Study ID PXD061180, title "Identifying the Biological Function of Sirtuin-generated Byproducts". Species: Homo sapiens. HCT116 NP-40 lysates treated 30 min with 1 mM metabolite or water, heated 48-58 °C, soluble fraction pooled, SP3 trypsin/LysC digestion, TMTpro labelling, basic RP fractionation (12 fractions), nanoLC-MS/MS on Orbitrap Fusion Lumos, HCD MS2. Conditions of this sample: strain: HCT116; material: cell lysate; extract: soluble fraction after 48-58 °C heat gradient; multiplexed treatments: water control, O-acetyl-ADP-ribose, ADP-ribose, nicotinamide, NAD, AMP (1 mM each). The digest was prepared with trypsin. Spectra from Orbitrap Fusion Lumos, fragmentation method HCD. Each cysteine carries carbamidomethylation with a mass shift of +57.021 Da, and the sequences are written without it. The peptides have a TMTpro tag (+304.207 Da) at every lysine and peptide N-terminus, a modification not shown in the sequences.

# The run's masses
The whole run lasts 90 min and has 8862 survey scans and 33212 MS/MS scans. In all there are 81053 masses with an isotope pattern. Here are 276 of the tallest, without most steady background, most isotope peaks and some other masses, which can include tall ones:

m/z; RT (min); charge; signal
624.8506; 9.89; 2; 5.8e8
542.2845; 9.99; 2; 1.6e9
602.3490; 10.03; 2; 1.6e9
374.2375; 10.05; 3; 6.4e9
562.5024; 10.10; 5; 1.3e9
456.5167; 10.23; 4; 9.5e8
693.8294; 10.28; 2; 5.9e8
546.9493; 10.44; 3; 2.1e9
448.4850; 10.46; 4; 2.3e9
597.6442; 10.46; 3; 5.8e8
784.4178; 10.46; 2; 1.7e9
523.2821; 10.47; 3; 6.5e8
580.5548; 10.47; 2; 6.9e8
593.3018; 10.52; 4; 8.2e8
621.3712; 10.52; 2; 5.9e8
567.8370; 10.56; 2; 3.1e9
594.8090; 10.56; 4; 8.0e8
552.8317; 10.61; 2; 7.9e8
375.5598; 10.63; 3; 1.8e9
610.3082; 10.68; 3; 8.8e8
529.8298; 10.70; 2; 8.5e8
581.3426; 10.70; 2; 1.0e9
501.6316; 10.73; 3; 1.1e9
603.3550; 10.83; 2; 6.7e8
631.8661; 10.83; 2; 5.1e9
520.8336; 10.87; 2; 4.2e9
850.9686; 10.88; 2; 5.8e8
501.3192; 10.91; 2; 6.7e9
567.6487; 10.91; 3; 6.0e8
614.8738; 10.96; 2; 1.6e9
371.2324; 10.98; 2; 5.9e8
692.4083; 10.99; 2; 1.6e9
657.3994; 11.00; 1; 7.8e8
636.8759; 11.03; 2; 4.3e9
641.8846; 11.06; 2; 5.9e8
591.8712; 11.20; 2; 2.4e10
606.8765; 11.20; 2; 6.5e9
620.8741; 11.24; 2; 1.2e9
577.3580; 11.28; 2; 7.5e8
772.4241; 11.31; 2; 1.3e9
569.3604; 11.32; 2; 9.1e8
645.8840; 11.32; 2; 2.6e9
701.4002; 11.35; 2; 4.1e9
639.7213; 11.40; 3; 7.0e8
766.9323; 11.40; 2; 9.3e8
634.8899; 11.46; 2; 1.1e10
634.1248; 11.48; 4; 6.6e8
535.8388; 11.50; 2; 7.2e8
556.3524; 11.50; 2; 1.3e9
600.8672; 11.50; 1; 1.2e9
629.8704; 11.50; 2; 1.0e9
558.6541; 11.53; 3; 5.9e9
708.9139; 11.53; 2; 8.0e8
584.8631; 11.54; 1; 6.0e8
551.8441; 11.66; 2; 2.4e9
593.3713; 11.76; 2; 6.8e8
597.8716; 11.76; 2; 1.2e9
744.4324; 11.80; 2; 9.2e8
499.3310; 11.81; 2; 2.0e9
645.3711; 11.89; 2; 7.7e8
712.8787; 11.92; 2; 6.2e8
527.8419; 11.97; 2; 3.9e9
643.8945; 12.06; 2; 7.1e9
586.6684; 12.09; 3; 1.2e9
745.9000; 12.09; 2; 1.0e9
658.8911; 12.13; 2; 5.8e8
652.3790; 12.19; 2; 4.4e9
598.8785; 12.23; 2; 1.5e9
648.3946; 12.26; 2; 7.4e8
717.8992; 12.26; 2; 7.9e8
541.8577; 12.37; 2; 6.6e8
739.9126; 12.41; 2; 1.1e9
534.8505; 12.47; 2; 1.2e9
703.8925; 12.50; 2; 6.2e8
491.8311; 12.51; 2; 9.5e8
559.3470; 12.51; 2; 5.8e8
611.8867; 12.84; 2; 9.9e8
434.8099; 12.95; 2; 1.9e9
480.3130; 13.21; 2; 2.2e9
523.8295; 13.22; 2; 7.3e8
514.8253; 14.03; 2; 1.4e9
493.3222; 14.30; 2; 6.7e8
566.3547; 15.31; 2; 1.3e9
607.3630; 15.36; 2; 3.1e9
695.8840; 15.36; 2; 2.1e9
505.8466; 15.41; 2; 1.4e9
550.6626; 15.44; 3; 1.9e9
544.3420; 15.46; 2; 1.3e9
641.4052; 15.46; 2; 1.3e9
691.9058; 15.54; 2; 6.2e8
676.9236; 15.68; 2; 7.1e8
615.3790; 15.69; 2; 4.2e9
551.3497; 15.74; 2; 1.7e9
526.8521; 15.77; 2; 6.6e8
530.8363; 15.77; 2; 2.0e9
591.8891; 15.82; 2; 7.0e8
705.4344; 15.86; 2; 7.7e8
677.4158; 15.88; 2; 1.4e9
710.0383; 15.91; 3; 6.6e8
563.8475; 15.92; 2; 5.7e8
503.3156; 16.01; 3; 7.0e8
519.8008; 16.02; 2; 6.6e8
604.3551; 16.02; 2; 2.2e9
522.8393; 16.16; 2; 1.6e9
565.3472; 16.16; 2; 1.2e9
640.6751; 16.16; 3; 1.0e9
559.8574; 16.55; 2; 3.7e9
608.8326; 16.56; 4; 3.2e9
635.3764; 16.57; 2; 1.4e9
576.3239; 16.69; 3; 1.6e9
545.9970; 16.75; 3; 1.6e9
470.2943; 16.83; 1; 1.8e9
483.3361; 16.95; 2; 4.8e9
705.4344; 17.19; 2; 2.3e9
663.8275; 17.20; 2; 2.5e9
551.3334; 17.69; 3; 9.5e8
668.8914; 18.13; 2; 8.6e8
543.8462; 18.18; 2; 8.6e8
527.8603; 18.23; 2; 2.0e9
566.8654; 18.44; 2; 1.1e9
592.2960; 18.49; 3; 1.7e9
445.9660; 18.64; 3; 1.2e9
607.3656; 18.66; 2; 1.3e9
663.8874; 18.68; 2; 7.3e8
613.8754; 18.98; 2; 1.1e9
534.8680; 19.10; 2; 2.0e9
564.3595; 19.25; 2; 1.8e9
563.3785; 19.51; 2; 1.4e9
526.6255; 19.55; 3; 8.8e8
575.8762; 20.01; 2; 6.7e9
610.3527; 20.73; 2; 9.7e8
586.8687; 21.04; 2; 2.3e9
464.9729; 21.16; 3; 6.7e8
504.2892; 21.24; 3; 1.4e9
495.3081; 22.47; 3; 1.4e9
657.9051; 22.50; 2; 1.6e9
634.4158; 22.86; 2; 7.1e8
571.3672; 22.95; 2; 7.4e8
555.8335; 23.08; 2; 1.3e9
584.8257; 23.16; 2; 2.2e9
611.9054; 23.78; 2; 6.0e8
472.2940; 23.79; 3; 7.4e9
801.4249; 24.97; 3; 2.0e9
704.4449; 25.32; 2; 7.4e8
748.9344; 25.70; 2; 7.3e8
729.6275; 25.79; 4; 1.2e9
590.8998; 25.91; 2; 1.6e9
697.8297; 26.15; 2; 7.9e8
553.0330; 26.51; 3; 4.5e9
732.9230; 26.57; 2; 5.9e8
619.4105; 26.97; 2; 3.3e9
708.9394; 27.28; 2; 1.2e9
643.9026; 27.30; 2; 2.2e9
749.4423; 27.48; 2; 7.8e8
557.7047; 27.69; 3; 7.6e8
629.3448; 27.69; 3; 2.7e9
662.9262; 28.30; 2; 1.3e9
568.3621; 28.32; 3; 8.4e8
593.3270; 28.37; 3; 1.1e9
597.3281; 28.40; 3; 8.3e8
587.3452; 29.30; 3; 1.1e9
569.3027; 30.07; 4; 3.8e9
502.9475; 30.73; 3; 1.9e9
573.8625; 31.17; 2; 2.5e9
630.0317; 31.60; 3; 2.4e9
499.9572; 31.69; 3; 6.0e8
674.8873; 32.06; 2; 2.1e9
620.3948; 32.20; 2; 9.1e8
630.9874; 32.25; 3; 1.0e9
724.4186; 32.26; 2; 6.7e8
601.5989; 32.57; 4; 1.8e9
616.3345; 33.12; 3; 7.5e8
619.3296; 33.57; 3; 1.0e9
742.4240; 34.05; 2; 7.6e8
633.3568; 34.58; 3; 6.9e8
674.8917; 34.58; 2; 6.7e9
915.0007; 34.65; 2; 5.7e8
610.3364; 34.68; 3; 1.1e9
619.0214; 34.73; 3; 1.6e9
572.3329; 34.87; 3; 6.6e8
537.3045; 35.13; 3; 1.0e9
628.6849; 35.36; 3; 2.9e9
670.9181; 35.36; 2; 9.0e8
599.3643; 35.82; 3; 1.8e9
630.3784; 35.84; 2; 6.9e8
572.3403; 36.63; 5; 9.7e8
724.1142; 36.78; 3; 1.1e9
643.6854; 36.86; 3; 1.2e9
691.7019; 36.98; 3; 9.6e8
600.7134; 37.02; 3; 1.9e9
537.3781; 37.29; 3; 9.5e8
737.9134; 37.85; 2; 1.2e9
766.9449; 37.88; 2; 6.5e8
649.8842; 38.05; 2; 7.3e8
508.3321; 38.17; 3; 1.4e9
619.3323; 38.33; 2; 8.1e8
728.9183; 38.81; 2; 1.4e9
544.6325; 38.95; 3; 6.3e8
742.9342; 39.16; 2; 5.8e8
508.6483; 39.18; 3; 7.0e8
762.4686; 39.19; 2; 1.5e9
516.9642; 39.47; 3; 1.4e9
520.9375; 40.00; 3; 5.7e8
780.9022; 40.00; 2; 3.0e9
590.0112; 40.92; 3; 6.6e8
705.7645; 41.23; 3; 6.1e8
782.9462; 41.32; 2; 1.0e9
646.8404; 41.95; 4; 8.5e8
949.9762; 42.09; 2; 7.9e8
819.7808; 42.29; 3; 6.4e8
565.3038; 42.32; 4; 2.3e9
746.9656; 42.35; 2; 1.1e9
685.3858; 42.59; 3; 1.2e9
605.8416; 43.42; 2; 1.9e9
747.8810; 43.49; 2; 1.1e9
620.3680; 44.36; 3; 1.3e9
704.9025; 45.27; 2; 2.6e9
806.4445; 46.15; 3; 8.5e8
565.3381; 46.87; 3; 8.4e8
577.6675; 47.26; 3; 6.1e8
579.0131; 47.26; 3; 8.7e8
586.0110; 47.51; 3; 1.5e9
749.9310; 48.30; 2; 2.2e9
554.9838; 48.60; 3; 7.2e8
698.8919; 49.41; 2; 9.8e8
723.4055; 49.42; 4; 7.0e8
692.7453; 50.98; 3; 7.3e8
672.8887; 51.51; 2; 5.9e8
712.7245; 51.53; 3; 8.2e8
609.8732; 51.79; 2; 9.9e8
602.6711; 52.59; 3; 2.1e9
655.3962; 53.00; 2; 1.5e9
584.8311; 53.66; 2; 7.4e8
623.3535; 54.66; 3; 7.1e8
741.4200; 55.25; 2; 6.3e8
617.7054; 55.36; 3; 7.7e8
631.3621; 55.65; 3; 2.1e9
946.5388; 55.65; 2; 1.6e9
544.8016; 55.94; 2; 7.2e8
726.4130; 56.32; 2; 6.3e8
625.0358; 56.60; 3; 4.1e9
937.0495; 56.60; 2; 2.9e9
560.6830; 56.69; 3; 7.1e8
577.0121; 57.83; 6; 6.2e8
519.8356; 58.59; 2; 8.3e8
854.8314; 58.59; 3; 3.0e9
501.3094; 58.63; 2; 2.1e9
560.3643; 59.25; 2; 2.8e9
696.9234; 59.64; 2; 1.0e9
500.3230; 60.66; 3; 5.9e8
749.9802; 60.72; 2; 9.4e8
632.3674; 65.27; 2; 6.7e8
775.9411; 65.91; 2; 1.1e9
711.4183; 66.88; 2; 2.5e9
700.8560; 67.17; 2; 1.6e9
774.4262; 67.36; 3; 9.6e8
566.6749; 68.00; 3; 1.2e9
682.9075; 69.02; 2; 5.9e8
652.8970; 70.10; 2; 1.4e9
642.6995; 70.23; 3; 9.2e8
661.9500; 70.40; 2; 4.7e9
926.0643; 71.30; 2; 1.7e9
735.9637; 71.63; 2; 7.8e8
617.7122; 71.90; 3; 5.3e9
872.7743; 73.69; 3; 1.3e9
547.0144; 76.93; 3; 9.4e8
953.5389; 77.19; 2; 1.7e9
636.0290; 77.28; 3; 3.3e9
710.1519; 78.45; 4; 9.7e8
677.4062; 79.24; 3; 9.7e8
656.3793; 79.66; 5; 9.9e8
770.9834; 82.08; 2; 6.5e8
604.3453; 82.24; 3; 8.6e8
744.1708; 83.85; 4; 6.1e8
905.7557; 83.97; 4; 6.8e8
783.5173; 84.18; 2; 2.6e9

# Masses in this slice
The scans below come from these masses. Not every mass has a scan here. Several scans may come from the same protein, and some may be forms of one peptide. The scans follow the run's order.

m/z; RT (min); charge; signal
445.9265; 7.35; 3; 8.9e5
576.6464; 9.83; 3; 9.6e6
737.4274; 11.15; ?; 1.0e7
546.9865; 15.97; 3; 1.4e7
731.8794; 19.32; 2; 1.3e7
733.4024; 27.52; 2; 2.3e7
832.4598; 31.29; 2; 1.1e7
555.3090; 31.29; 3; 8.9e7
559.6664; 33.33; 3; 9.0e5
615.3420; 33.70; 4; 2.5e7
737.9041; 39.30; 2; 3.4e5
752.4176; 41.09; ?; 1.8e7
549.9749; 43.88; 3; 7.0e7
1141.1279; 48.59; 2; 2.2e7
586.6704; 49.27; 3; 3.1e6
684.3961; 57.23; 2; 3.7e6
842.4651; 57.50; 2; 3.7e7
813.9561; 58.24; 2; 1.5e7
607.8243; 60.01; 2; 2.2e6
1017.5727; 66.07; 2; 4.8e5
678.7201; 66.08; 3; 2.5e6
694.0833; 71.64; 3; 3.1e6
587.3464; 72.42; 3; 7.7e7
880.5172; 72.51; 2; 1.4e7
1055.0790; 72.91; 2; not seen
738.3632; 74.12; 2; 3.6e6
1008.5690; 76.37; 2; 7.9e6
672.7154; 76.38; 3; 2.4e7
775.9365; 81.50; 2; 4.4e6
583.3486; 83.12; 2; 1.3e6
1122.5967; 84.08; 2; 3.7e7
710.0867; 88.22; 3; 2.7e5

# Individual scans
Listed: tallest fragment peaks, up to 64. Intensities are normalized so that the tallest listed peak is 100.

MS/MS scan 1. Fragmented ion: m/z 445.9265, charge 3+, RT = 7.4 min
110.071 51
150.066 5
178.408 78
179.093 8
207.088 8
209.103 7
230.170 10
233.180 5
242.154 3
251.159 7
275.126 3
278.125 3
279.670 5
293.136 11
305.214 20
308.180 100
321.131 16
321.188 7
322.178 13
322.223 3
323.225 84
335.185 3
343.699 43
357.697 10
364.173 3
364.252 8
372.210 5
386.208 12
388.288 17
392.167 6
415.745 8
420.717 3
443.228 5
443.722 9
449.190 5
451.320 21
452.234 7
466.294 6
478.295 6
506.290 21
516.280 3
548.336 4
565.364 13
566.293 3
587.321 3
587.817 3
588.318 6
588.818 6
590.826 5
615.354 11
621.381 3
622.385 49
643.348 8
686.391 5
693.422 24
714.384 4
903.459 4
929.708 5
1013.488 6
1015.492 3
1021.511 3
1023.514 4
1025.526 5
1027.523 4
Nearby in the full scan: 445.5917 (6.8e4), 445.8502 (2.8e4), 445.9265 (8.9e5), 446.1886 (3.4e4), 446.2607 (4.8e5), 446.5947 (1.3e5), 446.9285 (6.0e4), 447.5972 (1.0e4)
Annotated peaks: 451.320 -> y1 +K, 565.364 -> y2 +N, 622.385 -> y3 +G, 693.422 -> y4 +A, 415.745 -> y5 2+ +H, 506.290 -> b3 +GGS, 643.348 -> b4 +H, 322.178 -> b4 2+, 714.384 -> b5 +A, 357.697 -> b5 2+, 386.208 -> b6 2+ +G, 443.228 -> b7 2+ +N, 548.336 -> y2-NH3, 478.295 -> a3, 615.354 -> a4, 686.391 -> a5, 110.071 -> imm H, 305.214 -> whole tag
Top hit: GGSHAGNK (0.98)
From: Alpha-enolase (ENO1, P06733) (or a close relative)

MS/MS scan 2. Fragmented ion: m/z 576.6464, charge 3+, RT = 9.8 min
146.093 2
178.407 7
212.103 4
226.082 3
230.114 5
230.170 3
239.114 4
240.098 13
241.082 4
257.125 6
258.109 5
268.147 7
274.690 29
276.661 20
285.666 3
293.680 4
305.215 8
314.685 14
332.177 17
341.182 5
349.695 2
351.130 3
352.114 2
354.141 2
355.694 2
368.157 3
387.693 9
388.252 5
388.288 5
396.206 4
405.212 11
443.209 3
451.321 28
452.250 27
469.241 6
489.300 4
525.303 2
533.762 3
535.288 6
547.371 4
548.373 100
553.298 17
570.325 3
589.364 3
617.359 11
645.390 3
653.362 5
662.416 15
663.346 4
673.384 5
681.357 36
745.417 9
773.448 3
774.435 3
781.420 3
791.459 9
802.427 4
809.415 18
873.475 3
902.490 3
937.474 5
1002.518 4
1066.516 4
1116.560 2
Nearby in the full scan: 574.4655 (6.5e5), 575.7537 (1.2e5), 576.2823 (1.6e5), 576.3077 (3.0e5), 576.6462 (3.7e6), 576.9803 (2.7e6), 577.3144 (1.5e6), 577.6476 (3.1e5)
Annotated peaks: 451.321 -> y1 +K, 548.373 -> y2 +P, 274.690 -> y2 2+, 662.416 -> y3 +N, 791.459 -> y4 +E, 452.250 -> b1 +M[Oxidation], 553.298 -> b2 +T, 681.357 -> b3 +Q, 809.415 -> b4 +Q, 937.474 -> b5 +Q, 1066.516 -> b6 +E, 645.390 -> y3-NH3, 773.448 -> y4-H2O, 774.435 -> y4-NH3, 902.490 -> y5-NH3, 489.300 -> b2-CH4SO, 535.288 -> b2-H2O, 617.359 -> b3-CH4SO, 663.346 -> b3-H2O, 745.417 -> b4-CH4SO, 873.475 -> b5-CH4SO, 1002.518 -> b6-CH4SO, 1116.560 -> b7-CH4SO, 525.303 -> a2, 653.362 -> a3, 781.420 -> a4, 212.103 -> internal NP, 230.114 -> internal TQ, 240.098 -> internal QE-H2O, 257.125 -> internal QQ, 258.109 -> internal QE, 305.215 -> whole tag
Top hit: M[Oxidation]TQQQENPK (0.99)
From: Protein flightless-1 homolog (FLII, Q13045)

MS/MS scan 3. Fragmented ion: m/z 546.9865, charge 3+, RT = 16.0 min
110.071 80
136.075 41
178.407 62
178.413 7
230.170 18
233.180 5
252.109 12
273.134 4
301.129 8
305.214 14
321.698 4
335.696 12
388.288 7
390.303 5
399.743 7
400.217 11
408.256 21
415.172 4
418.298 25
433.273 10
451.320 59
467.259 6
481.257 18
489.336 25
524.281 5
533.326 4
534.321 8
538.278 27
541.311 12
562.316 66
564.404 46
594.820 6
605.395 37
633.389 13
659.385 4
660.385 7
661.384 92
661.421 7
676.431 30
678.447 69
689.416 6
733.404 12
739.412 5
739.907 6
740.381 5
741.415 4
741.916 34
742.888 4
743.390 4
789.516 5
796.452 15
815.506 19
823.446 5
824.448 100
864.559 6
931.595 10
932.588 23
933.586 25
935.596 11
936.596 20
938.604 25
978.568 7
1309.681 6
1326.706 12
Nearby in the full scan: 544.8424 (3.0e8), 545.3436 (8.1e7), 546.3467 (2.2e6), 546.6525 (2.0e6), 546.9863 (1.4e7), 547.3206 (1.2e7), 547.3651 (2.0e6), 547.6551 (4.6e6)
Annotated peaks: 451.320 -> y1 +K, 564.404 -> y2 +L, 678.447 -> y3 +N, 815.506 -> y4 +H, 408.256 -> y4 2+, 978.568 -> y5 +Y, 433.273 -> b2 +GA, 562.316 -> b3 +E, 661.384 -> b4 +V, 824.448 -> b5 +Y, 481.257 -> b6 2+ +H, 538.278 -> b7 2+ +N, 594.820 -> b8 2+ +L, 661.421 -> y3-NH3, 399.743 -> y4-NH3 2+, 534.321 -> a3, 633.389 -> a4, 796.452 -> a5, 541.311 -> p-NH3 3+, 252.109 -> internal HN, 273.134 -> internal YH-CO, 301.129 -> internal YH, 415.172 -> internal YHN, 110.071 -> imm H, 136.075 -> imm Y, 305.214 -> whole tag
Top hit: GAEVYHNLK (0.99)
From: Alpha-enolase (ENO1, P06733)

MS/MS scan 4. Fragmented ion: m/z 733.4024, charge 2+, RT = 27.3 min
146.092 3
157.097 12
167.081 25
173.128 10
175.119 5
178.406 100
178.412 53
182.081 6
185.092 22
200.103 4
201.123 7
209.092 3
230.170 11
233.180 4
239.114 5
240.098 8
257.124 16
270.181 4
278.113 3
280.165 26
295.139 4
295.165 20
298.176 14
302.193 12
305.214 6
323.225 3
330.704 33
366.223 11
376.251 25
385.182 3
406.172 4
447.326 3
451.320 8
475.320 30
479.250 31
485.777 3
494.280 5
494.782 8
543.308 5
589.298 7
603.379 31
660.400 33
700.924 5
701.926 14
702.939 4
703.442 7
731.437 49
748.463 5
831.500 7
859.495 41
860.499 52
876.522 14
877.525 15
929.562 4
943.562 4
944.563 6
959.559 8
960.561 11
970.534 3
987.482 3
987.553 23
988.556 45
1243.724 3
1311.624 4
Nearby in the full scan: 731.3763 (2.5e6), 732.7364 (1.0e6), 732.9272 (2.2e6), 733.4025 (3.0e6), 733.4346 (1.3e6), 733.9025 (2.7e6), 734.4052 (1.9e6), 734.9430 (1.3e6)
Annotated peaks: 182.081 -> y1 +Y, 295.165 -> y2 +L, 479.250 -> y4 +PS, 376.251 -> b1 +A, 475.320 -> b2 +V, 603.379 -> b3 +Q, 660.400 -> b4 +G, 731.437 -> b5 +A, 859.495 -> b6 +Q, 987.553 -> b7 +Q, 589.298 -> y5-H2O, 970.534 -> b7-NH3, 447.326 -> a2, 703.442 -> a5, 831.500 -> a6, 959.559 -> a7, 257.124 -> internal QGA, 280.165 -> internal PSL-H2O, 298.176 -> internal PSL, 385.182 -> internal QGAQ, 305.214 -> whole tag
Top hit: AVQGAQQPSLY (0.99)
From: Protein flightless-1 homolog (FLII, Q13045)

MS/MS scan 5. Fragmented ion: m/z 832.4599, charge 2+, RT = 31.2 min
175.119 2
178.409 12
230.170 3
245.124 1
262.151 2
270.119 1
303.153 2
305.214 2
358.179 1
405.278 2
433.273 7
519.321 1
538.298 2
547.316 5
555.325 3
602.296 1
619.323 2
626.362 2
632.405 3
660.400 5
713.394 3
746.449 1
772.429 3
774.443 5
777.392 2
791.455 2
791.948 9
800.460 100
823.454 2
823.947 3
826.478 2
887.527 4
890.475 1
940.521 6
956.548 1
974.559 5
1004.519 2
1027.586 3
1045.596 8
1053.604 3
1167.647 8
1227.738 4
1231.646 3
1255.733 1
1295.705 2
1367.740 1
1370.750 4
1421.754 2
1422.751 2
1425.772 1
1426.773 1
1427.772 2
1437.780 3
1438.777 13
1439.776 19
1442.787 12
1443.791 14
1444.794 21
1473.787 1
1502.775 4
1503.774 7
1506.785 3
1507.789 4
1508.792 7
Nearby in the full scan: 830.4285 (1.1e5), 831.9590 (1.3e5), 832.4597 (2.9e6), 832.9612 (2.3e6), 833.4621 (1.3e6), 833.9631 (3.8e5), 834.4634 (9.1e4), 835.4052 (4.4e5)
Annotated peaks: 175.119 -> y1 +R, 262.151 -> y2 +S, 619.323 -> y5 +PIM[Oxidation], 777.392 -> y7 +SA, 890.475 -> y8 +L, 1004.519 -> y9 +N, 1231.646 -> y11 +NI, 433.273 -> b1 +Q, 547.316 -> b2 +N, 660.400 -> b3 +I, 774.443 -> b4 +N, 887.527 -> b5 +L, 974.559 -> b6 +S, 1045.596 -> b7 +A, 1255.733 -> b9 +PI, 245.124 -> y2-NH3, 555.325 -> y5-CH4SO, 602.296 -> y5-NH3, 626.362 -> y6-CH4SO, 713.394 -> y7-CH4SO, 826.478 -> y8-CH4SO, 940.521 -> y9-CH4SO, 1053.604 -> y10-CH4SO, 1167.647 -> y11-CH4SO, 956.548 -> b6-H2O, 1027.586 -> b7-H2O, 405.278 -> a1, 519.321 -> a2, 632.405 -> a3, 746.449 -> a4, 1227.738 -> a9, 800.460 -> p-CH4SO 2+, 823.454 -> p-H2O 2+, 823.947 -> p-NH3 2+, 305.214 -> whole tag
Top hit: QNINLSAPIM[Oxidation]SR (0.99)
From: DNA replication licensing factor MCM6 (MCM6, Q14566)

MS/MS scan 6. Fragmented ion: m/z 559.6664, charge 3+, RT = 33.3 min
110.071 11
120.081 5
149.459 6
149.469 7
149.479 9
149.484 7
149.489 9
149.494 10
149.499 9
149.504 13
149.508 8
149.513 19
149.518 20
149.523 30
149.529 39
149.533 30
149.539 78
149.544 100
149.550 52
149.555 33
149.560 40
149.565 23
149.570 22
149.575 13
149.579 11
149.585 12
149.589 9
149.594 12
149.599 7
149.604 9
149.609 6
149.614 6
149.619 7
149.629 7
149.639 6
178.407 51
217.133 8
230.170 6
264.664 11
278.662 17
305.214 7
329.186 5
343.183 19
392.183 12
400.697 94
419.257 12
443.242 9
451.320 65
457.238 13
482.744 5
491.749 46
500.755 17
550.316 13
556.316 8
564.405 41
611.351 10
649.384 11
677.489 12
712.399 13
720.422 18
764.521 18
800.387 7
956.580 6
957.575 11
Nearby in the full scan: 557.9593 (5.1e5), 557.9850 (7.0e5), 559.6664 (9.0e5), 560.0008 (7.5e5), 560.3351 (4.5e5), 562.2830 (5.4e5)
Annotated peaks: 451.320 -> y1 +K, 564.405 -> y2 +L, 677.489 -> y3 +L, 764.521 -> y4 +S, 419.257 -> b1 +N, 556.316 -> b2 +H, 278.662 -> b2 2+, 343.183 -> b3 2+ +E, 800.387 -> b4 +D, 400.697 -> b4 2+, 457.238 -> b5 2+ +L, 500.755 -> b6 2+ +S, 392.183 -> b4-NH3 2+, 491.749 -> b6-H2O 2+, 110.071 -> imm H, 305.214 -> whole tag
Top hit: NHEDLSLLK (0.99)
From: ATP-dependent RNA helicase SUPV3L1, mitochondrial (SUPV3L1, Q8IYB8)

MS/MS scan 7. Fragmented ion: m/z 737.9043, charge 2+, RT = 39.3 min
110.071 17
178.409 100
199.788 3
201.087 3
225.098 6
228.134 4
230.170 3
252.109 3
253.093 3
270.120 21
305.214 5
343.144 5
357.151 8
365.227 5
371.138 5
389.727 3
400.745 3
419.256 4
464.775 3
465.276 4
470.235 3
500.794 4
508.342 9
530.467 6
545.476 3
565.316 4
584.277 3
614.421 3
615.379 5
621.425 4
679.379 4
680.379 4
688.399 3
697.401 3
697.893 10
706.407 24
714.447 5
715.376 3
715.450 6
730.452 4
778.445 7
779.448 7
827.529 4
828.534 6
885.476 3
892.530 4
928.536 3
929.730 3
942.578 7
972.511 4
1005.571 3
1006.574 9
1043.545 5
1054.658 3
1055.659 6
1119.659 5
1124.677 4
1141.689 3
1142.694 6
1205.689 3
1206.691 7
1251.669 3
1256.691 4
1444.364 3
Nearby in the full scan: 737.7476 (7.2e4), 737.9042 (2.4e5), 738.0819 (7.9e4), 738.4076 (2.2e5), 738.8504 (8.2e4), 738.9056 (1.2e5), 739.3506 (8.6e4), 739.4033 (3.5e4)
Annotated peaks: 270.120 -> y2 +HN, 357.151 -> y3 +S, 470.235 -> y4 +L, 584.277 -> y5 +N, 419.256 -> b1 +N, 679.379 -> b3 +M[Oxidation]L, 778.445 -> b4 +V, 1005.571 -> b6 +LN, 1205.689 -> b8 +LS, 252.109 -> y2-H2O, 253.093 -> y2-NH3, 615.379 -> b3-CH4SO, 714.447 -> b4-CH4SO, 827.529 -> b5-CH4SO, 1054.658 -> b7-CH4SO, 1141.689 -> b8-CH4SO, 110.071 -> imm H, 305.214 -> whole tag, 779.448 -> b4 iso1
Top hit: NM[Oxidation]LVLNLSHN (0.99)
From: Protein flightless-1 homolog (FLII, Q13045)

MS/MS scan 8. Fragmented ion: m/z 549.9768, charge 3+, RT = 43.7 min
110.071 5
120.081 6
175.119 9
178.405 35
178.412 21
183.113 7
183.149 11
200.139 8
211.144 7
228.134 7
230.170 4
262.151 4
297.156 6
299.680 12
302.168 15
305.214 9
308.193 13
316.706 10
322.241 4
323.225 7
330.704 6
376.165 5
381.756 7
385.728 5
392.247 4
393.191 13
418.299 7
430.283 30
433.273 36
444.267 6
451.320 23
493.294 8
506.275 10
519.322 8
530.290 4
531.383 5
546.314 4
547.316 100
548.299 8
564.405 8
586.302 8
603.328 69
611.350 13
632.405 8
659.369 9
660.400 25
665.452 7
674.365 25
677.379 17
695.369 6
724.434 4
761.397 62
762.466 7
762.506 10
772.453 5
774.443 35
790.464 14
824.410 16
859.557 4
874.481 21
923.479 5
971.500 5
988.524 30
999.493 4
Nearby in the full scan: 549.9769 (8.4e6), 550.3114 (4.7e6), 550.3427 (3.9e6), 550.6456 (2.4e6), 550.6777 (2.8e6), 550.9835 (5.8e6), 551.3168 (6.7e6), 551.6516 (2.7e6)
Compared with scan 5, this peptide measures about 16.00 Da lighter. The peaks in common include that scan's b1, b2, b3, b4, y1 and y2. Moved by the same mass: scan 5's y5 to 603.328, y7 to 761.397, y8 to 874.481, y9 to 988.524.
Annotated peaks: 175.119 -> y1 +R, 262.151 -> y2 +S, 393.191 -> y3 +M, 506.275 -> y4 +I, 603.328 -> y5 +P, 302.168 -> y5 2+, 674.365 -> y6 +A, 761.397 -> y7 +S, 874.481 -> y8 +L, 988.524 -> y9 +N, 433.273 -> b1 +Q, 547.316 -> b2 +N, 660.400 -> b3 +I, 774.443 -> b4 +N, 376.165 -> y3-NH3, 586.302 -> y5-NH3, 971.500 -> y9-NH3, 530.290 -> b2-NH3, 519.322 -> a2, 632.405 -> a3, 183.149 -> internal PI-CO, 200.139 -> internal NI-CO, 211.144 -> internal PI, 228.134 -> internal NI, 305.214 -> whole tag
Top hit: QNINLSAPIMSR (0.99)
From: DNA replication licensing factor MCM6 (MCM6, Q14566)
Likely co-fragmented peptide: ENFEVLCK [z=3] - 451.320 -> y1, 548.299 -> b2, 611.350 -> y2, 695.369 -> b3, 724.434 -> y3, 824.410 -> b4, 923.479 -> b5

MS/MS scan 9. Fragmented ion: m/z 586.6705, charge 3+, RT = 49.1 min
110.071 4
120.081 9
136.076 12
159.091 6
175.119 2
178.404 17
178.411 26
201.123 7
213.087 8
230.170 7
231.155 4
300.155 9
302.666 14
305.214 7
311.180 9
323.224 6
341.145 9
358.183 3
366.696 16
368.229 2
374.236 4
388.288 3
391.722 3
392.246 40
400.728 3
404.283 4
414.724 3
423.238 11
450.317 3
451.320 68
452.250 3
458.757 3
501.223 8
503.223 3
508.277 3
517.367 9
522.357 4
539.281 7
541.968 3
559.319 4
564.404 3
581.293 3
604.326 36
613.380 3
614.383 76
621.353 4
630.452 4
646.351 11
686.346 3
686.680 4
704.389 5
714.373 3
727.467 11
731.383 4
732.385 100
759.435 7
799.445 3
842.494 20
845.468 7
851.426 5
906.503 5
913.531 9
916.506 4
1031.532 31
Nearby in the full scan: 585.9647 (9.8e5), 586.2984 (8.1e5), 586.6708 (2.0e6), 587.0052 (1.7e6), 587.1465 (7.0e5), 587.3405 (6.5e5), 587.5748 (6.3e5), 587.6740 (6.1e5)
Annotated peaks: 451.320 -> y1 +K, 614.383 -> y2 +Y, 727.467 -> y3 +L, 842.494 -> y4 +D, 913.531 -> y5 +A, 392.246 -> b1 +S, 604.326 -> b3 +PD, 732.385 -> b4 +Q, 845.468 -> b5 +L, 916.506 -> b6 +A, 1031.532 -> b7 +D, 714.373 -> b4-H2O, 704.389 -> a4, 213.087 -> internal PD, 300.155 -> internal LAD, 341.145 -> internal PDQ, 136.076 -> imm Y, 305.214 -> whole tag
Top hit: SPDQLADLYK (0.99)
From: Alpha-enolase (ENO1, P06733)

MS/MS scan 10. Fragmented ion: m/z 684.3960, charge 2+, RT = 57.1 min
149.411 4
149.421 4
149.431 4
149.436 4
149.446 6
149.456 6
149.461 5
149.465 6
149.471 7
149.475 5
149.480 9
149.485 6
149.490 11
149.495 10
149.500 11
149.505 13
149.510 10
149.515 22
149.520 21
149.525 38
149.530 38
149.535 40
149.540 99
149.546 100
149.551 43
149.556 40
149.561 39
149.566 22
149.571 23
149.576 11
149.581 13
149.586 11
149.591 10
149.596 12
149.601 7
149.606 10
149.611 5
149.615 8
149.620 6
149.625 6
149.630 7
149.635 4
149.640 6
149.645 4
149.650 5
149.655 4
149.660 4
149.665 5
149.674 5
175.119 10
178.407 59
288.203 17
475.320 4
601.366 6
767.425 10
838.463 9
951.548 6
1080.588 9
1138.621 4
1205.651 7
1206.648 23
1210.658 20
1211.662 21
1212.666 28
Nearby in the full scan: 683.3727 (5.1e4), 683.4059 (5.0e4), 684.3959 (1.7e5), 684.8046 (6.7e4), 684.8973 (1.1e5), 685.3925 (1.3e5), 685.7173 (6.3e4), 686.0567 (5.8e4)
Annotated peaks: 175.119 -> y1 +R, 288.203 -> y2 +L, 601.366 -> y5 +ALE, 475.320 -> b2 +GI, 767.425 -> b4 +YE, 838.463 -> b5 +A, 951.548 -> b6 +L, 1080.588 -> b7 +E
Top hit: GIYEALELR (0.80)
From: Alpha-enolase (ENO1, P06733) (or a close relative), if the peptide is right

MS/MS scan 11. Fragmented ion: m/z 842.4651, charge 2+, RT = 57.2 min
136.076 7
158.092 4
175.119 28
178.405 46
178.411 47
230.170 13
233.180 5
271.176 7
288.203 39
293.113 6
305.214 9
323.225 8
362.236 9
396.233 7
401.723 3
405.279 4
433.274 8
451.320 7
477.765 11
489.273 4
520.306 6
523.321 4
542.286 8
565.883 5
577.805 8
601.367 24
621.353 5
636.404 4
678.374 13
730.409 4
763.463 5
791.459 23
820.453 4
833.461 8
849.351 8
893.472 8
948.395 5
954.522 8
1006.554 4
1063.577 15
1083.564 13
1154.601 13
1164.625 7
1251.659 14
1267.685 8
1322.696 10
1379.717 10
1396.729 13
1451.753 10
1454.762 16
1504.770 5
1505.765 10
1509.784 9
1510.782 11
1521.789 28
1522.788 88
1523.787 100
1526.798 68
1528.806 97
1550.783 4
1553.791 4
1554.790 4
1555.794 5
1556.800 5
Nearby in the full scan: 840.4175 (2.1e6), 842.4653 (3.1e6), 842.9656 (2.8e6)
Annotated peaks: 175.119 -> y1 +R, 288.203 -> y2 +L, 601.367 -> y5 +ALE, 730.409 -> y6 +E, 893.472 -> y7 +Y, 1006.554 -> y8 +I, 1063.577 -> y9 +G, 1164.625 -> y10 +T, 1251.659 -> y11 +S, 1322.696 -> y12 +A, 362.236 -> b1 +G, 433.274 -> b2 +A, 520.306 -> b3 +S, 621.353 -> b4 +T, 678.374 -> b5 +G, 791.459 -> b6 +I, 954.522 -> b7 +Y, 1083.564 -> b8 +E, 1154.601 -> b9 +A, 1267.685 -> b10 +L, 1396.729 -> b11 +E, 158.092 -> y1-NH3, 271.176 -> y2-NH3, 405.279 -> a2, 763.463 -> a6, 833.461 -> p-H2O 2+, 136.076 -> imm Y, 305.214 -> whole tag
Top hit: GASTGIYEALELR (0.99)
From: Alpha-enolase (ENO1, P06733) (or a close relative)

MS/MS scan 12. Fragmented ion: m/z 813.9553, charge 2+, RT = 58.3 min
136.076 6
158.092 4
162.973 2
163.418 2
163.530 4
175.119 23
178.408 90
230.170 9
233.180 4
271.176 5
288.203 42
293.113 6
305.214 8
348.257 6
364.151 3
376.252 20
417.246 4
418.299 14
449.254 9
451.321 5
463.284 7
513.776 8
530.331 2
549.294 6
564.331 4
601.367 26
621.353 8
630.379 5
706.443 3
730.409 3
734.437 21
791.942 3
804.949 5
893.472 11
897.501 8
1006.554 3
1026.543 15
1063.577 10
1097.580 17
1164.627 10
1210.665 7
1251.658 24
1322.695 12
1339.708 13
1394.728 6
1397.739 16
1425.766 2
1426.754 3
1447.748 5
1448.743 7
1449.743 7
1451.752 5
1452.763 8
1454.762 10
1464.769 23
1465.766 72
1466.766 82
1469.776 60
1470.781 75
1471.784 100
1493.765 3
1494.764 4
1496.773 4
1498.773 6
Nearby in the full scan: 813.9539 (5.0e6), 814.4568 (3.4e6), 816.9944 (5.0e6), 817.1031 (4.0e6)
Against scan 11, the neutral mass is about 57.02 Da lighter. Shared peaks include scan 11's y2, y5, y6, y7, y8, y9, y10 and y11. Shifted by that mass: scan 11's b2 to 376.252 (b1 here), b3 to 463.284 (b2 here), b4 to 564.331 (b3 here), b5 to 621.353 (b4 here), b6 to 734.437 (b5 here).
Annotated peaks: 175.119 -> y1 +R, 288.203 -> y2 +L, 417.246 -> y3 +E, 530.331 -> y4 +L, 601.367 -> y5 +A, 730.409 -> y6 +E, 893.472 -> y7 +Y, 1006.554 -> y8 +I, 1063.577 -> y9 +G, 1164.627 -> y10 +T, 1251.658 -> y11 +S, 376.252 -> b1 +A, 463.284 -> b2 +S, 564.331 -> b3 +T, 621.353 -> b4 +G, 734.437 -> b5 +I, 897.501 -> b6 +Y, 1026.543 -> b7 +E, 1097.580 -> b8 +A, 1210.665 -> b9 +L, 1339.708 -> b10 +E, 158.092 -> y1-NH3, 271.176 -> y2-NH3, 348.257 -> a1, 706.443 -> a5, 804.949 -> p-H2O 2+, 364.151 -> internal YEA, 136.076 -> imm Y, 305.214 -> whole tag
Top hit: ASTGIYEALELR (0.99)
From: Alpha-enolase (ENO1, P06733) (or a close relative)

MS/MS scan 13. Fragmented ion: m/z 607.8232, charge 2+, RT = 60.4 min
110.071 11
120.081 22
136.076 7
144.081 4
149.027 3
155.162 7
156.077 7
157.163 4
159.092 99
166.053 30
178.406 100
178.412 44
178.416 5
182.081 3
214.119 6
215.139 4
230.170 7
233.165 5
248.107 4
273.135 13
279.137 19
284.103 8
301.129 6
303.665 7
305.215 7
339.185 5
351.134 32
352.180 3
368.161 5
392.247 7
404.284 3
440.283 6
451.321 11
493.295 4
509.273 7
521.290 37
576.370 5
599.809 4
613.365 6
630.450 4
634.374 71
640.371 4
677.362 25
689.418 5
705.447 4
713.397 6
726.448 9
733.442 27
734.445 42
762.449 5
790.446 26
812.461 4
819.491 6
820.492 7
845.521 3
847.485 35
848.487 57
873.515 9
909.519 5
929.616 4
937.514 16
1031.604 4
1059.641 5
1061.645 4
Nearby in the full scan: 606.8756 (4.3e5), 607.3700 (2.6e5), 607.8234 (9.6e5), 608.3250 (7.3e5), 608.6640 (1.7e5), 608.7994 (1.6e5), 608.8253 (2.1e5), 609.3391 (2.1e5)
Annotated peaks: 182.081 -> y1 +Y, 368.161 -> y2 +W, 392.247 -> b1 +S, 521.290 -> b2 +E, 634.374 -> b3 +L, 733.442 -> b4 +V, 847.485 -> b5 +N, 493.295 -> a2, 705.447 -> a4, 819.491 -> a5, 136.076 -> imm Y, 159.092 -> imm W, 305.215 -> whole tag
Top hit: SELVNWY (0.98)
From: DNA replication licensing factor MCM6 (MCM6, Q14566)

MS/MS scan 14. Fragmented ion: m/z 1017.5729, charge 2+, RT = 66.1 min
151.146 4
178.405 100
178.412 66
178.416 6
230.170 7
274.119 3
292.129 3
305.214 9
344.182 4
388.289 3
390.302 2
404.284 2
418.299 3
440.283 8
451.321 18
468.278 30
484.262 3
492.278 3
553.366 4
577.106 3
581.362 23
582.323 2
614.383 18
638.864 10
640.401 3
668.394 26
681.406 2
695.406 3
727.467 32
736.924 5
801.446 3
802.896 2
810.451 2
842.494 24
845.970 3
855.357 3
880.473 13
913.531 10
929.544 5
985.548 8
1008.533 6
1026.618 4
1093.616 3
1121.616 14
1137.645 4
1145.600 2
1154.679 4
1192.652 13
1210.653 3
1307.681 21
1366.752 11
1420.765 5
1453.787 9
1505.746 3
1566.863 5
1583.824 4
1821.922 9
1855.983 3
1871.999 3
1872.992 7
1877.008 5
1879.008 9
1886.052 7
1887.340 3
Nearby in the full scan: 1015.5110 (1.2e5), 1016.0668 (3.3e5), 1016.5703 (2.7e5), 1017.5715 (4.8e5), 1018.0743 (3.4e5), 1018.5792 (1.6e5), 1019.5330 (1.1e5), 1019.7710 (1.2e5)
Against scan 9, the neutral mass is about 276.14 Da heavier. Shared peaks include that scan's y1, y2, y3, y4 and y5. Moved by the same mass: scan 9's b1 to 668.394 (b3 here), b3 to 880.473 (b5 here), b4 to 1008.533 (b6 here), b5 to 1121.616 (b7 here), b6 to 1192.652 (b8 here).
Annotated peaks: 451.321 -> y1 +K, 614.383 -> y2 +Y, 727.467 -> y3 +L, 842.494 -> y4 +D, 913.531 -> y5 +A, 1026.618 -> y6 +L, 1154.679 -> y7 +Q, 1366.752 -> y9 +PD, 1453.787 -> y10 +S, 1566.863 -> y11 +I, 468.278 -> b1 +Y, 581.362 -> b2 +I, 668.394 -> b3 +S, 880.473 -> b5 +PD, 1008.533 -> b6 +Q, 1121.616 -> b7 +L, 1192.652 -> b8 +A, 1307.681 -> b9 +D, 1420.765 -> b10 +L, 1583.824 -> b11 +Y, 1137.645 -> y7-NH3, 440.283 -> a1, 553.366 -> a2, 640.401 -> a3, 1093.616 -> a7, 305.214 -> whole tag
Top hit: YISPDQLADLYK (0.99)
From: Alpha-enolase (ENO1, P06733)

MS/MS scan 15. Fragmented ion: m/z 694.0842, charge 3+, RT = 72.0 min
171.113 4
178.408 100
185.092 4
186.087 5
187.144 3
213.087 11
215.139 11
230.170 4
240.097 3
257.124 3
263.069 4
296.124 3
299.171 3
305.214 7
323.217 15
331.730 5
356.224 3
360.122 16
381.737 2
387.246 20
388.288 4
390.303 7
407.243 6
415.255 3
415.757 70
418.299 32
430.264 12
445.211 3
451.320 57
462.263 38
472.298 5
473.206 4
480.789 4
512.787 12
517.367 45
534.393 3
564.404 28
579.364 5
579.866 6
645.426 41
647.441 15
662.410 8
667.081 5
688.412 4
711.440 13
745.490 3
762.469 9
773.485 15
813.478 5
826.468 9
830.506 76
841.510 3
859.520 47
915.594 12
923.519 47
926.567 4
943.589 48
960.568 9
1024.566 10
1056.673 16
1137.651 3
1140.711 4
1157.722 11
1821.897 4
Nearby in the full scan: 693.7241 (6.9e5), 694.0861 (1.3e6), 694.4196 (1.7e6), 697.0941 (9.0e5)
Annotated peaks: 451.320 -> y1 +K, 564.404 -> y2 +L, 711.440 -> y3 +M[Oxidation], 356.224 -> y3 2+, 826.468 -> y4 +D, 923.519 -> y5 +P, 462.263 -> y5 2+, 1024.566 -> y6 +T, 512.787 -> y6 2+, 1137.651 -> y7 +L, 418.299 -> b1 +L, 517.367 -> b2 +V, 645.426 -> b3 +Q, 773.485 -> b4 +Q, 830.506 -> b5 +G, 943.589 -> b6 +L, 1056.673 -> b7 +L, 1157.722 -> b8 +T, 647.441 -> y3-CH4SO, 762.469 -> y4-CH4SO, 859.520 -> y5-CH4SO, 430.264 -> y5-CH4SO 2+, 960.568 -> y6-CH4SO, 480.789 -> y6-CH4SO 2+, 813.478 -> b5-NH3, 926.567 -> b6-NH3, 390.303 -> a1, 745.490 -> a4, 915.594 -> a6, 688.412 -> p-NH3 3+, 171.113 -> internal GL, 185.092 -> internal PD-CO, 186.087 -> internal QG, 187.144 -> internal LT-CO, 213.087 -> internal PD, 215.139 -> internal LT, 257.124 -> internal QQ, 263.069 -> internal DM[Oxidation], 299.171 -> internal QGL, 360.122 -> internal PDM[Oxidation], 473.206 -> internal PDM[Oxidation]L, 305.214 -> whole tag
Top hit: LVQQGLLTPDM[Oxidation]LK (0.99)
From: ATP-dependent RNA helicase SUPV3L1, mitochondrial (SUPV3L1, Q8IYB8)

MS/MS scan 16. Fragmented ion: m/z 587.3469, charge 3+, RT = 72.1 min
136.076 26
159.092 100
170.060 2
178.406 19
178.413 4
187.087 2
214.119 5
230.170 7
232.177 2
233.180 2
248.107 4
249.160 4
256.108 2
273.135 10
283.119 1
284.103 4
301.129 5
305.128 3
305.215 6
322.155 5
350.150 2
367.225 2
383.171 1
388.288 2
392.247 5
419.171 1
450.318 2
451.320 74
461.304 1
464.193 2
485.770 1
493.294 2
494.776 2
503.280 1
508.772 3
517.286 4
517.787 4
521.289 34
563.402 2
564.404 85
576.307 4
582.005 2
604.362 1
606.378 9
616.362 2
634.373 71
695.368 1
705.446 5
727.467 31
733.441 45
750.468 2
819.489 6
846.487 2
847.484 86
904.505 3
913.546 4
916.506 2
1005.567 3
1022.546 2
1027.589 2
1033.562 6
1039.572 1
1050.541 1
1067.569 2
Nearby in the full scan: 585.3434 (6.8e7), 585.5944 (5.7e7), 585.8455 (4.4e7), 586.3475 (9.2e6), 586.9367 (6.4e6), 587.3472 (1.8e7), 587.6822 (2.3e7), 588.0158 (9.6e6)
Relative to scan 13, the neutral mass is about 545.39 Da heavier. The peaks in common include scan 13's b1, b2, b3, b4 and b5. Shifted by that mass: scan 13's y1 to 727.467 (y3 here), y2 to 913.546 (y4 here).
Annotated peaks: 451.320 -> y1 +K, 564.404 -> y2 +L, 727.467 -> y3 +Y, 913.546 -> y4 +W, 1027.589 -> y5 +N, 392.247 -> b1 +S, 521.289 -> b2 +E, 634.373 -> b3 +L, 733.441 -> b4 +V, 847.484 -> b5 +N, 1033.562 -> b6 +W, 503.280 -> b2-H2O, 616.362 -> b3-H2O, 493.294 -> a2, 606.378 -> a3, 705.446 -> a4, 819.489 -> a5, 1005.567 -> a6, 214.119 -> internal VN, 273.135 -> internal NW-CO, 301.129 -> internal NW, 322.155 -> internal WY-CO, 350.150 -> internal WY, 464.193 -> internal NWY, 136.076 -> imm Y, 159.092 -> imm W, 305.215 -> whole tag
Top hit: SELVNWYLK (0.99)
From: DNA replication licensing factor MCM6 (MCM6, Q14566)

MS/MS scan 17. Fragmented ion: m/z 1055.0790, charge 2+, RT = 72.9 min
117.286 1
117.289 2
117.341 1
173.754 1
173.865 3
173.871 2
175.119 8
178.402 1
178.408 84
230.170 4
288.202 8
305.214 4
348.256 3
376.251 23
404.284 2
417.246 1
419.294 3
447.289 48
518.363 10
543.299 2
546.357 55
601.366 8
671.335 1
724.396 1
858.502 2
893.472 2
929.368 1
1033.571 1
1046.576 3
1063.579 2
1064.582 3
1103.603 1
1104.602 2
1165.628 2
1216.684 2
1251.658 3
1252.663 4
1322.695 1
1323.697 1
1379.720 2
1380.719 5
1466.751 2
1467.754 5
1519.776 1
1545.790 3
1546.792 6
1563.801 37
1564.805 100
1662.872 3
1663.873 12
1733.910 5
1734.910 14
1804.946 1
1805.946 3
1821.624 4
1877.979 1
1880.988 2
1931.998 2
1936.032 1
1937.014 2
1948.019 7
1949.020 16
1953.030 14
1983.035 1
Relative to scan 11, the neutral mass is about 425.23 Da heavier. Recurring here: that scan's y1, y2, y5, y7, y9, y11 and y12. Shifted by that mass: that scan's b2 to 858.502 (b7 here), b4 to 1046.576 (b9 here), b5 to 1103.603 (b10 here), b6 to 1216.684 (b11 here).
Annotated peaks: 175.119 -> y1 +R, 288.202 -> y2 +L, 417.246 -> y3 +E, 601.366 -> y5 +AL, 893.472 -> y7 +YE, 1063.579 -> y9 +GI, 1251.658 -> y11 +ST, 1322.695 -> y12 +A, 1379.720 -> y13 +G, 1466.751 -> y14 +S, 1563.801 -> y15 +P, 1662.872 -> y16 +V, 1733.910 -> y17 +A, 376.251 -> b1 +A, 447.289 -> b2 +A, 546.357 -> b3 +V, 858.502 -> b7, 1046.576 -> b9 +ST, 1103.603 -> b10 +G, 1216.684 -> b11 +I, 1545.790 -> y15-H2O, 348.256 -> a1, 419.294 -> a2, 518.363 -> a3, 305.214 -> whole tag, 1064.582 -> y9 iso1, 1323.697 -> y12 iso1, 1546.792 -> y15-H2O iso1
Top hit: AAVPSGASTGIYEALELR (0.99)
From: Alpha-enolase (ENO1, P06733) (or a close relative)

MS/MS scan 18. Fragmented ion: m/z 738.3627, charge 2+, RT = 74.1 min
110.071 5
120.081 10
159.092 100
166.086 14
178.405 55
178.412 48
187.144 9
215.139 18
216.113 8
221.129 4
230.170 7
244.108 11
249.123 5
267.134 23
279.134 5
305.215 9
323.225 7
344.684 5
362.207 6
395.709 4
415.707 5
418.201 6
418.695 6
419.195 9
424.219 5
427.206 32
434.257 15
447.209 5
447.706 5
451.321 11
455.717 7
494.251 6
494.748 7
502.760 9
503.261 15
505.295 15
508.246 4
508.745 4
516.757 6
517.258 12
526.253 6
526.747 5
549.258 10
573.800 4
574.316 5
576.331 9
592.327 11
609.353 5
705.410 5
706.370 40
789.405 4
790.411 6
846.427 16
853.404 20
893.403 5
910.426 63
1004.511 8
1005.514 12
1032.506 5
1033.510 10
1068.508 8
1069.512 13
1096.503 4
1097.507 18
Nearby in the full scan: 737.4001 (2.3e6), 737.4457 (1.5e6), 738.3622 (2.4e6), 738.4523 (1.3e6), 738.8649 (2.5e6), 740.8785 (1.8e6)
Annotated peaks: 166.086 -> y1 +F, 267.134 -> y2 +T, 434.257 -> b1 +E, 505.295 -> b2 +A, 592.327 -> b3 +S, 706.370 -> b4 +N, 853.404 -> b5 +M[Oxidation], 910.426 -> b6 +G, 1096.503 -> b7 +W, 249.123 -> y2-H2O, 362.207 -> y3-H2O, 574.316 -> b3-H2O, 789.405 -> b5-CH4SO, 846.427 -> b6-CH4SO, 893.403 -> b6-NH3, 1032.506 -> b7-CH4SO, 1068.508 -> a7, 187.144 -> internal LT-CO, 215.139 -> internal LT, 216.113 -> internal GW-CO, 244.108 -> internal GW, 120.081 -> imm F, 159.092 -> imm W, 305.215 -> whole tag
Top hit: EASNM[Oxidation]GWLTF (0.99)
From: Protein flightless-1 homolog (FLII, Q13045)

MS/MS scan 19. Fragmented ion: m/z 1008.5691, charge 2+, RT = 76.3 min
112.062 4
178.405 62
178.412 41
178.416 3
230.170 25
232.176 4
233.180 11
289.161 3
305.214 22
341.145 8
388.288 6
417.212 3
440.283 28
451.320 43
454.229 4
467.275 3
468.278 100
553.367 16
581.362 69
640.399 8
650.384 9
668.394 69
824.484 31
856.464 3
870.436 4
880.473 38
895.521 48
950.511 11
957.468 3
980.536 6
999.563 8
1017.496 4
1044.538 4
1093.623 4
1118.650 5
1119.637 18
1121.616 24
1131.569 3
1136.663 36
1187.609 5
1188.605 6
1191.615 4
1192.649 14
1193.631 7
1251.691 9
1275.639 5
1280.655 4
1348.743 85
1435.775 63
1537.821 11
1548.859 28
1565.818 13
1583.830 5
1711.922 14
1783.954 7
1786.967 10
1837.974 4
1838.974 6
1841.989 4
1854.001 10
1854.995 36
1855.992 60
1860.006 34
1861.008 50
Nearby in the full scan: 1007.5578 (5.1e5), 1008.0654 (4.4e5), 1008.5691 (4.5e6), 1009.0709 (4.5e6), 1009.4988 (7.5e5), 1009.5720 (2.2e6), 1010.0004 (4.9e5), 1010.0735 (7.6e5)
Against scan 14, this peptide measures about 18.01 Da lighter. The peaks in common include that scan's b1, b2, b3, b5, b7, b8 and y1. Shifted by that mass: that scan's b11 to 1565.818, y4 to 824.484, y5 to 895.521, y7 to 1136.663, y9 to 1348.743.
Annotated peaks: 451.320 -> y1 +K, 824.484 -> y4 +D[Dehydrated]LY, 895.521 -> y5 +A, 1136.663 -> y7 +QL, 1251.691 -> y8 +D, 1348.743 -> y9 +P, 1435.775 -> y10 +S, 1548.859 -> y11 +I, 468.278 -> b1 +Y, 581.362 -> b2 +I, 668.394 -> b3 +S, 880.473 -> b5 +PD, 1121.616 -> b7 +QL, 1192.649 -> b8 +A, 1565.818 -> b11 +D[Dehydrated]LY, 1118.650 -> y7-H2O, 1119.637 -> y7-NH3, 650.384 -> b3-H2O, 440.283 -> a1, 553.367 -> a2, 640.399 -> a3, 1093.623 -> a7, 1537.821 -> a11, 999.563 -> p-H2O 2+, 341.145 -> internal PDQ, 454.229 -> internal PDQL, 305.214 -> whole tag
Top hit: YISPDQLAD[Dehydrated]LYK (0.85)
From: Alpha-enolase (ENO1, P06733)

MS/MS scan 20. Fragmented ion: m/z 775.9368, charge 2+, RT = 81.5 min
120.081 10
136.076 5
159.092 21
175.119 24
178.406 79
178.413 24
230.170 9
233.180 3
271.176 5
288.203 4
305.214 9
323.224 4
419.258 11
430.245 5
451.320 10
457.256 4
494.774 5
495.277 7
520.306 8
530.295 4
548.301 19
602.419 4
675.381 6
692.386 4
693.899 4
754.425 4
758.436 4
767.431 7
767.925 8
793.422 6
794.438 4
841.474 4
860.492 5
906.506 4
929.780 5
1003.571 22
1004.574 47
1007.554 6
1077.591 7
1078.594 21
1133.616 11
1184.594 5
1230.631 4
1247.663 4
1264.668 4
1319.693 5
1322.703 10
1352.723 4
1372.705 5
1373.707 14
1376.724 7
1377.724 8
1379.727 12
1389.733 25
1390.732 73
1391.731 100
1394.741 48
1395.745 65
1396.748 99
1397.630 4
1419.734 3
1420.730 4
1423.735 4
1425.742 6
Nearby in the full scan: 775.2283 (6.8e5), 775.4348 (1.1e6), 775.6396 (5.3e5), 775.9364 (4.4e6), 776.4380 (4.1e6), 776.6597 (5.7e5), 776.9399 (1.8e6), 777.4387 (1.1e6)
Annotated peaks: 175.119 -> y1 +R, 288.203 -> y2 +L, 692.386 -> y5 +FAW, 1003.571 -> y8 +PLT, 419.258 -> b1 +N, 548.301 -> b2 +E, 758.436 -> b4 +PL, 1077.591 -> b7 +TFA, 271.176 -> y2-NH3, 457.256 -> y3-NH3, 841.474 -> b5-H2O, 520.306 -> a2, 120.081 -> imm F, 159.092 -> imm W, 305.214 -> whole tag
Top hit: NEPLTFAWLR (0.99)
From: ATP-dependent RNA helicase SUPV3L1, mitochondrial (SUPV3L1, Q8IYB8)

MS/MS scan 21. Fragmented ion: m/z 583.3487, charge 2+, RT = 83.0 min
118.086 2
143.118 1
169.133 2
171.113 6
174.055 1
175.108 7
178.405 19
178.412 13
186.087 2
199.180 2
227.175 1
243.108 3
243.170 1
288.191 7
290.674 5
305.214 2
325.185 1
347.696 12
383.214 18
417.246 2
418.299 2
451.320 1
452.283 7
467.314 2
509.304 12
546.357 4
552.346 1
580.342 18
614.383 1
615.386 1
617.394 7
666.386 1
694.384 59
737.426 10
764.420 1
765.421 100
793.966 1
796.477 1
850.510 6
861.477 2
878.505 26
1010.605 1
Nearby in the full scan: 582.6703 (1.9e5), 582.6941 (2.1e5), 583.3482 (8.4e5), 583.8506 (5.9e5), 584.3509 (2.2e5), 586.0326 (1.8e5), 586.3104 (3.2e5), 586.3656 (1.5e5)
Annotated peaks: 118.086 -> y1 +V, 175.108 -> y2 +G, 288.191 -> y3 +L, 452.283 -> b1 +F, 509.304 -> b2 +G, 580.342 -> b3 +A, 694.384 -> b4 +N, 765.421 -> b5 +A, 878.505 -> b6 +I, 861.477 -> b6-NH3, 552.346 -> a3, 666.386 -> a4, 737.426 -> a5, 850.510 -> a6, 143.118 -> internal LG-CO, 171.113 -> internal LG, 186.087 -> internal AN, 199.180 -> internal IL-CO, 227.175 -> internal IL, 243.108 -> internal GAN, 305.214 -> whole tag
Top hit: FGANAILGV (0.99)
From: Alpha-enolase (ENO1, P06733) (or a close relative)

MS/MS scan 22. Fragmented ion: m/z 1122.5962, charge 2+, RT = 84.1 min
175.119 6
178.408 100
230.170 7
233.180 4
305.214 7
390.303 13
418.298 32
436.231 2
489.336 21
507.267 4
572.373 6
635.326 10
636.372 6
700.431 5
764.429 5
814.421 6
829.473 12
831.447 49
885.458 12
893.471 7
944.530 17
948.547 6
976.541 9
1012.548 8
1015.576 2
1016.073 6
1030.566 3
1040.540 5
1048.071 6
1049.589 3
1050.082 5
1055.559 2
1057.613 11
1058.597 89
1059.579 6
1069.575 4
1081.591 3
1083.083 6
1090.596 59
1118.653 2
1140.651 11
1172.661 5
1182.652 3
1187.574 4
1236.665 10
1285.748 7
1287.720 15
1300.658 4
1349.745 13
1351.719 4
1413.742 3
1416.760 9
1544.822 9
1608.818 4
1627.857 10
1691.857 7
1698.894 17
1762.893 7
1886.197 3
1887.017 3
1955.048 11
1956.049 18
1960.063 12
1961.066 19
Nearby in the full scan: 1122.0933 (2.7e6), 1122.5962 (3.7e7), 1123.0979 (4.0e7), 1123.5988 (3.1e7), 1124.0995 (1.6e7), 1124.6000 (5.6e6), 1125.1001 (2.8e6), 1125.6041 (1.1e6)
Annotated peaks: 175.119 -> y1 +R, 436.231 -> y3 +NF, 507.267 -> y4 +A, 635.326 -> y6 +GA, 831.447 -> y8 +PV, 944.530 -> y9 +L, 1057.613 -> y10 +I, 1351.719 -> y12 +FM[Oxidation], 1608.818 -> y14 +QE, 418.298 -> b1 +L, 489.336 -> b2 +A, 636.372 -> b3 +M[Oxidation], 764.429 -> b4 +Q, 893.471 -> b5 +E, 1040.540 -> b6 +F, 1187.574 -> b7 +M[Oxidation], 1300.658 -> b8 +I, 1413.742 -> b9 +L, 814.421 -> y8-NH3, 1140.651 -> y11-CH4SO, 1287.720 -> y12-CH4SO, 1416.760 -> y13-CH4SO, 1544.822 -> y14-CH4SO, 1691.857 -> y15-CH4SO, 1762.893 -> y16-CH4SO, 572.373 -> b3-CH4SO, 700.431 -> b4-CH4SO, 829.473 -> b5-CH4SO, 976.541 -> b6-CH4SO, 1236.665 -> b8-CH4SO, 1349.745 -> b9-CH4SO, 390.303 -> a1, 1012.548 -> a6, 1090.596 -> p-CH4SO 2+, 305.214 -> whole tag
Top hit: LAM[Oxidation]QEFM[Oxidation]ILPVGAANFR (0.99)
From: Alpha-enolase (ENO1, P06733)

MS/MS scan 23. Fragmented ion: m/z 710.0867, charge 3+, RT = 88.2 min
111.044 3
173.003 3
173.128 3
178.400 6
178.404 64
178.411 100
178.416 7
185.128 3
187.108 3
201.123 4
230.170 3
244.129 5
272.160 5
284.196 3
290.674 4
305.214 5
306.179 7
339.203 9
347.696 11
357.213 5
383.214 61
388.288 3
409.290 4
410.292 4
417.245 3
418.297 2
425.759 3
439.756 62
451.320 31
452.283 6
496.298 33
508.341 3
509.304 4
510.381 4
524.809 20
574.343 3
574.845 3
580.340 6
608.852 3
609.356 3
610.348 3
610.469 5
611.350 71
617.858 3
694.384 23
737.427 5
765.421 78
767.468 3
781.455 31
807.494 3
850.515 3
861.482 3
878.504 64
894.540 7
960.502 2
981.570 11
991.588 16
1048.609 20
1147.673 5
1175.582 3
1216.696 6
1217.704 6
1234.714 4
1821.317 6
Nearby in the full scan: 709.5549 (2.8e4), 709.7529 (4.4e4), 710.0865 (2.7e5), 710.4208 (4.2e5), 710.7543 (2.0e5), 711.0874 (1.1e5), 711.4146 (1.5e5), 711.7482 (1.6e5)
Compared with scan 21, this peptide measures about 962.56 Da heavier. Shared peaks include that scan's b1, b2, b3, b4, b5 and b6.
Annotated peaks: 451.320 -> y1 +K, 611.350 -> y2 +C, 306.179 -> y2 2+, 781.455 -> y4 +AV, 894.540 -> y5 +L, 981.570 -> y6 +S, 452.283 -> b1 +F, 509.304 -> b2 +G, 580.340 -> b3 +A, 694.384 -> b4 +N, 765.421 -> b5 +A, 878.504 -> b6 +I, 991.588 -> b7 +L, 1048.609 -> b8 +G, 1147.673 -> b9 +V, 1234.714 -> b10 +S, 861.482 -> b6-NH3, 1216.696 -> b10-H2O, 737.427 -> a5, 850.515 -> a6, 173.128 -> internal SL-CO, 185.128 -> internal AI, 187.108 -> internal VS, 201.123 -> internal SL, 244.129 -> internal GVS, 272.160 -> internal SLA, 284.196 -> internal ILG, 357.213 -> internal LGVS, 305.214 -> whole tag, 1217.704 -> b10-H2O iso1
Top hit: FGANAILGVSLAVCK (0.99)
From: Alpha-enolase (ENO1, P06733) (or a close relative)

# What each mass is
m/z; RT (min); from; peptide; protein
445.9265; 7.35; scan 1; GGSHAGNK; ENO1 (or a close relative)
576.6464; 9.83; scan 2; M[Oxidation]TQQQENPK; FLII
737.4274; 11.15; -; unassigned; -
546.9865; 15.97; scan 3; GAEVYHNLK; ENO1
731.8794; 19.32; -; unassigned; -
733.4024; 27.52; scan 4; AVQGAQQPSLY; FLII
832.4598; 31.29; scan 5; QNINLSAPIM[Oxidation]SR; MCM6
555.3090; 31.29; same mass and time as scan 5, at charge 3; QNINLSAPIM[Oxidation]SR; MCM6
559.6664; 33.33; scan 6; NHEDLSLLK; SUPV3L1
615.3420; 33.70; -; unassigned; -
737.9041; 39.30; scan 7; NM[Oxidation]LVLNLSHN; FLII
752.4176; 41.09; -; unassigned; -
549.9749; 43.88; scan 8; QNINLSAPIMSR; MCM6
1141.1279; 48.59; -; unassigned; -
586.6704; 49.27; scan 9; SPDQLADLYK; ENO1
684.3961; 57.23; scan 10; GIYEALELR (uncertain); ENO1 (or a close relative), if the peptide is right
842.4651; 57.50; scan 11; GASTGIYEALELR; ENO1 (or a close relative)
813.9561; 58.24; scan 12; ASTGIYEALELR; ENO1 (or a close relative)
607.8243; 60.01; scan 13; SELVNWY; MCM6
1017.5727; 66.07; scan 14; YISPDQLADLYK; ENO1
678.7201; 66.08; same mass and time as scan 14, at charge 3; YISPDQLADLYK; ENO1
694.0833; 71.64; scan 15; LVQQGLLTPDM[Oxidation]LK; SUPV3L1
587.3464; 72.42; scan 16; SELVNWYLK; MCM6
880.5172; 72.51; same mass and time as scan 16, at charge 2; SELVNWYLK; MCM6
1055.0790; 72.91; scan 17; AAVPSGASTGIYEALELR; ENO1 (or a close relative)
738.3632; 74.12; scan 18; EASNM[Oxidation]GWLTF; FLII
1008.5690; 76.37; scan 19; YISPDQLAD[Dehydrated]LYK; ENO1
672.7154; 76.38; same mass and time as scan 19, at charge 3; YISPDQLAD[Dehydrated]LYK; ENO1
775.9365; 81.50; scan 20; NEPLTFAWLR; SUPV3L1
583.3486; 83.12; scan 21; FGANAILGV; ENO1 (or a close relative)
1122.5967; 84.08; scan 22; LAM[Oxidation]QEFM[Oxidation]ILPVGAANFR; ENO1
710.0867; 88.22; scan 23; FGANAILGVSLAVCK; ENO1 (or a close relative)

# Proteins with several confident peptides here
- Scans 1, 3, 9, 11, 12, 14, 17, 19, 21, 22 and 23: 10 peptides of Alpha-enolase (ENO1, P06733). These scans cover residues 33-50, 106-120, 155-179, 185-193 and 270-281 of its 434 residues. 6 of the peptides could also come from a close relative. Scan 10 may belong here too.
- Scans 2, 4, 7 and 18: 4 peptides of Protein flightless-1 homolog (FLII, Q13045). These scans cover residues 128-137, 991-1000, 1021-1029 and 1047-1057 of its 1269 residues.
- Scans 5, 8, 13 and 16: 3 peptides of DNA replication licensing factor MCM6 (MCM6, Q14566). These scans cover residues 518-529 and 746-754 of its 821 residues.
- Scans 6, 15 and 20: 3 peptides of ATP-dependent RNA helicase SUPV3L1, mitochondrial (SUPV3L1, Q8IYB8). These scans cover residues 487-495, 600-609 and 737-749 of its 786 residues.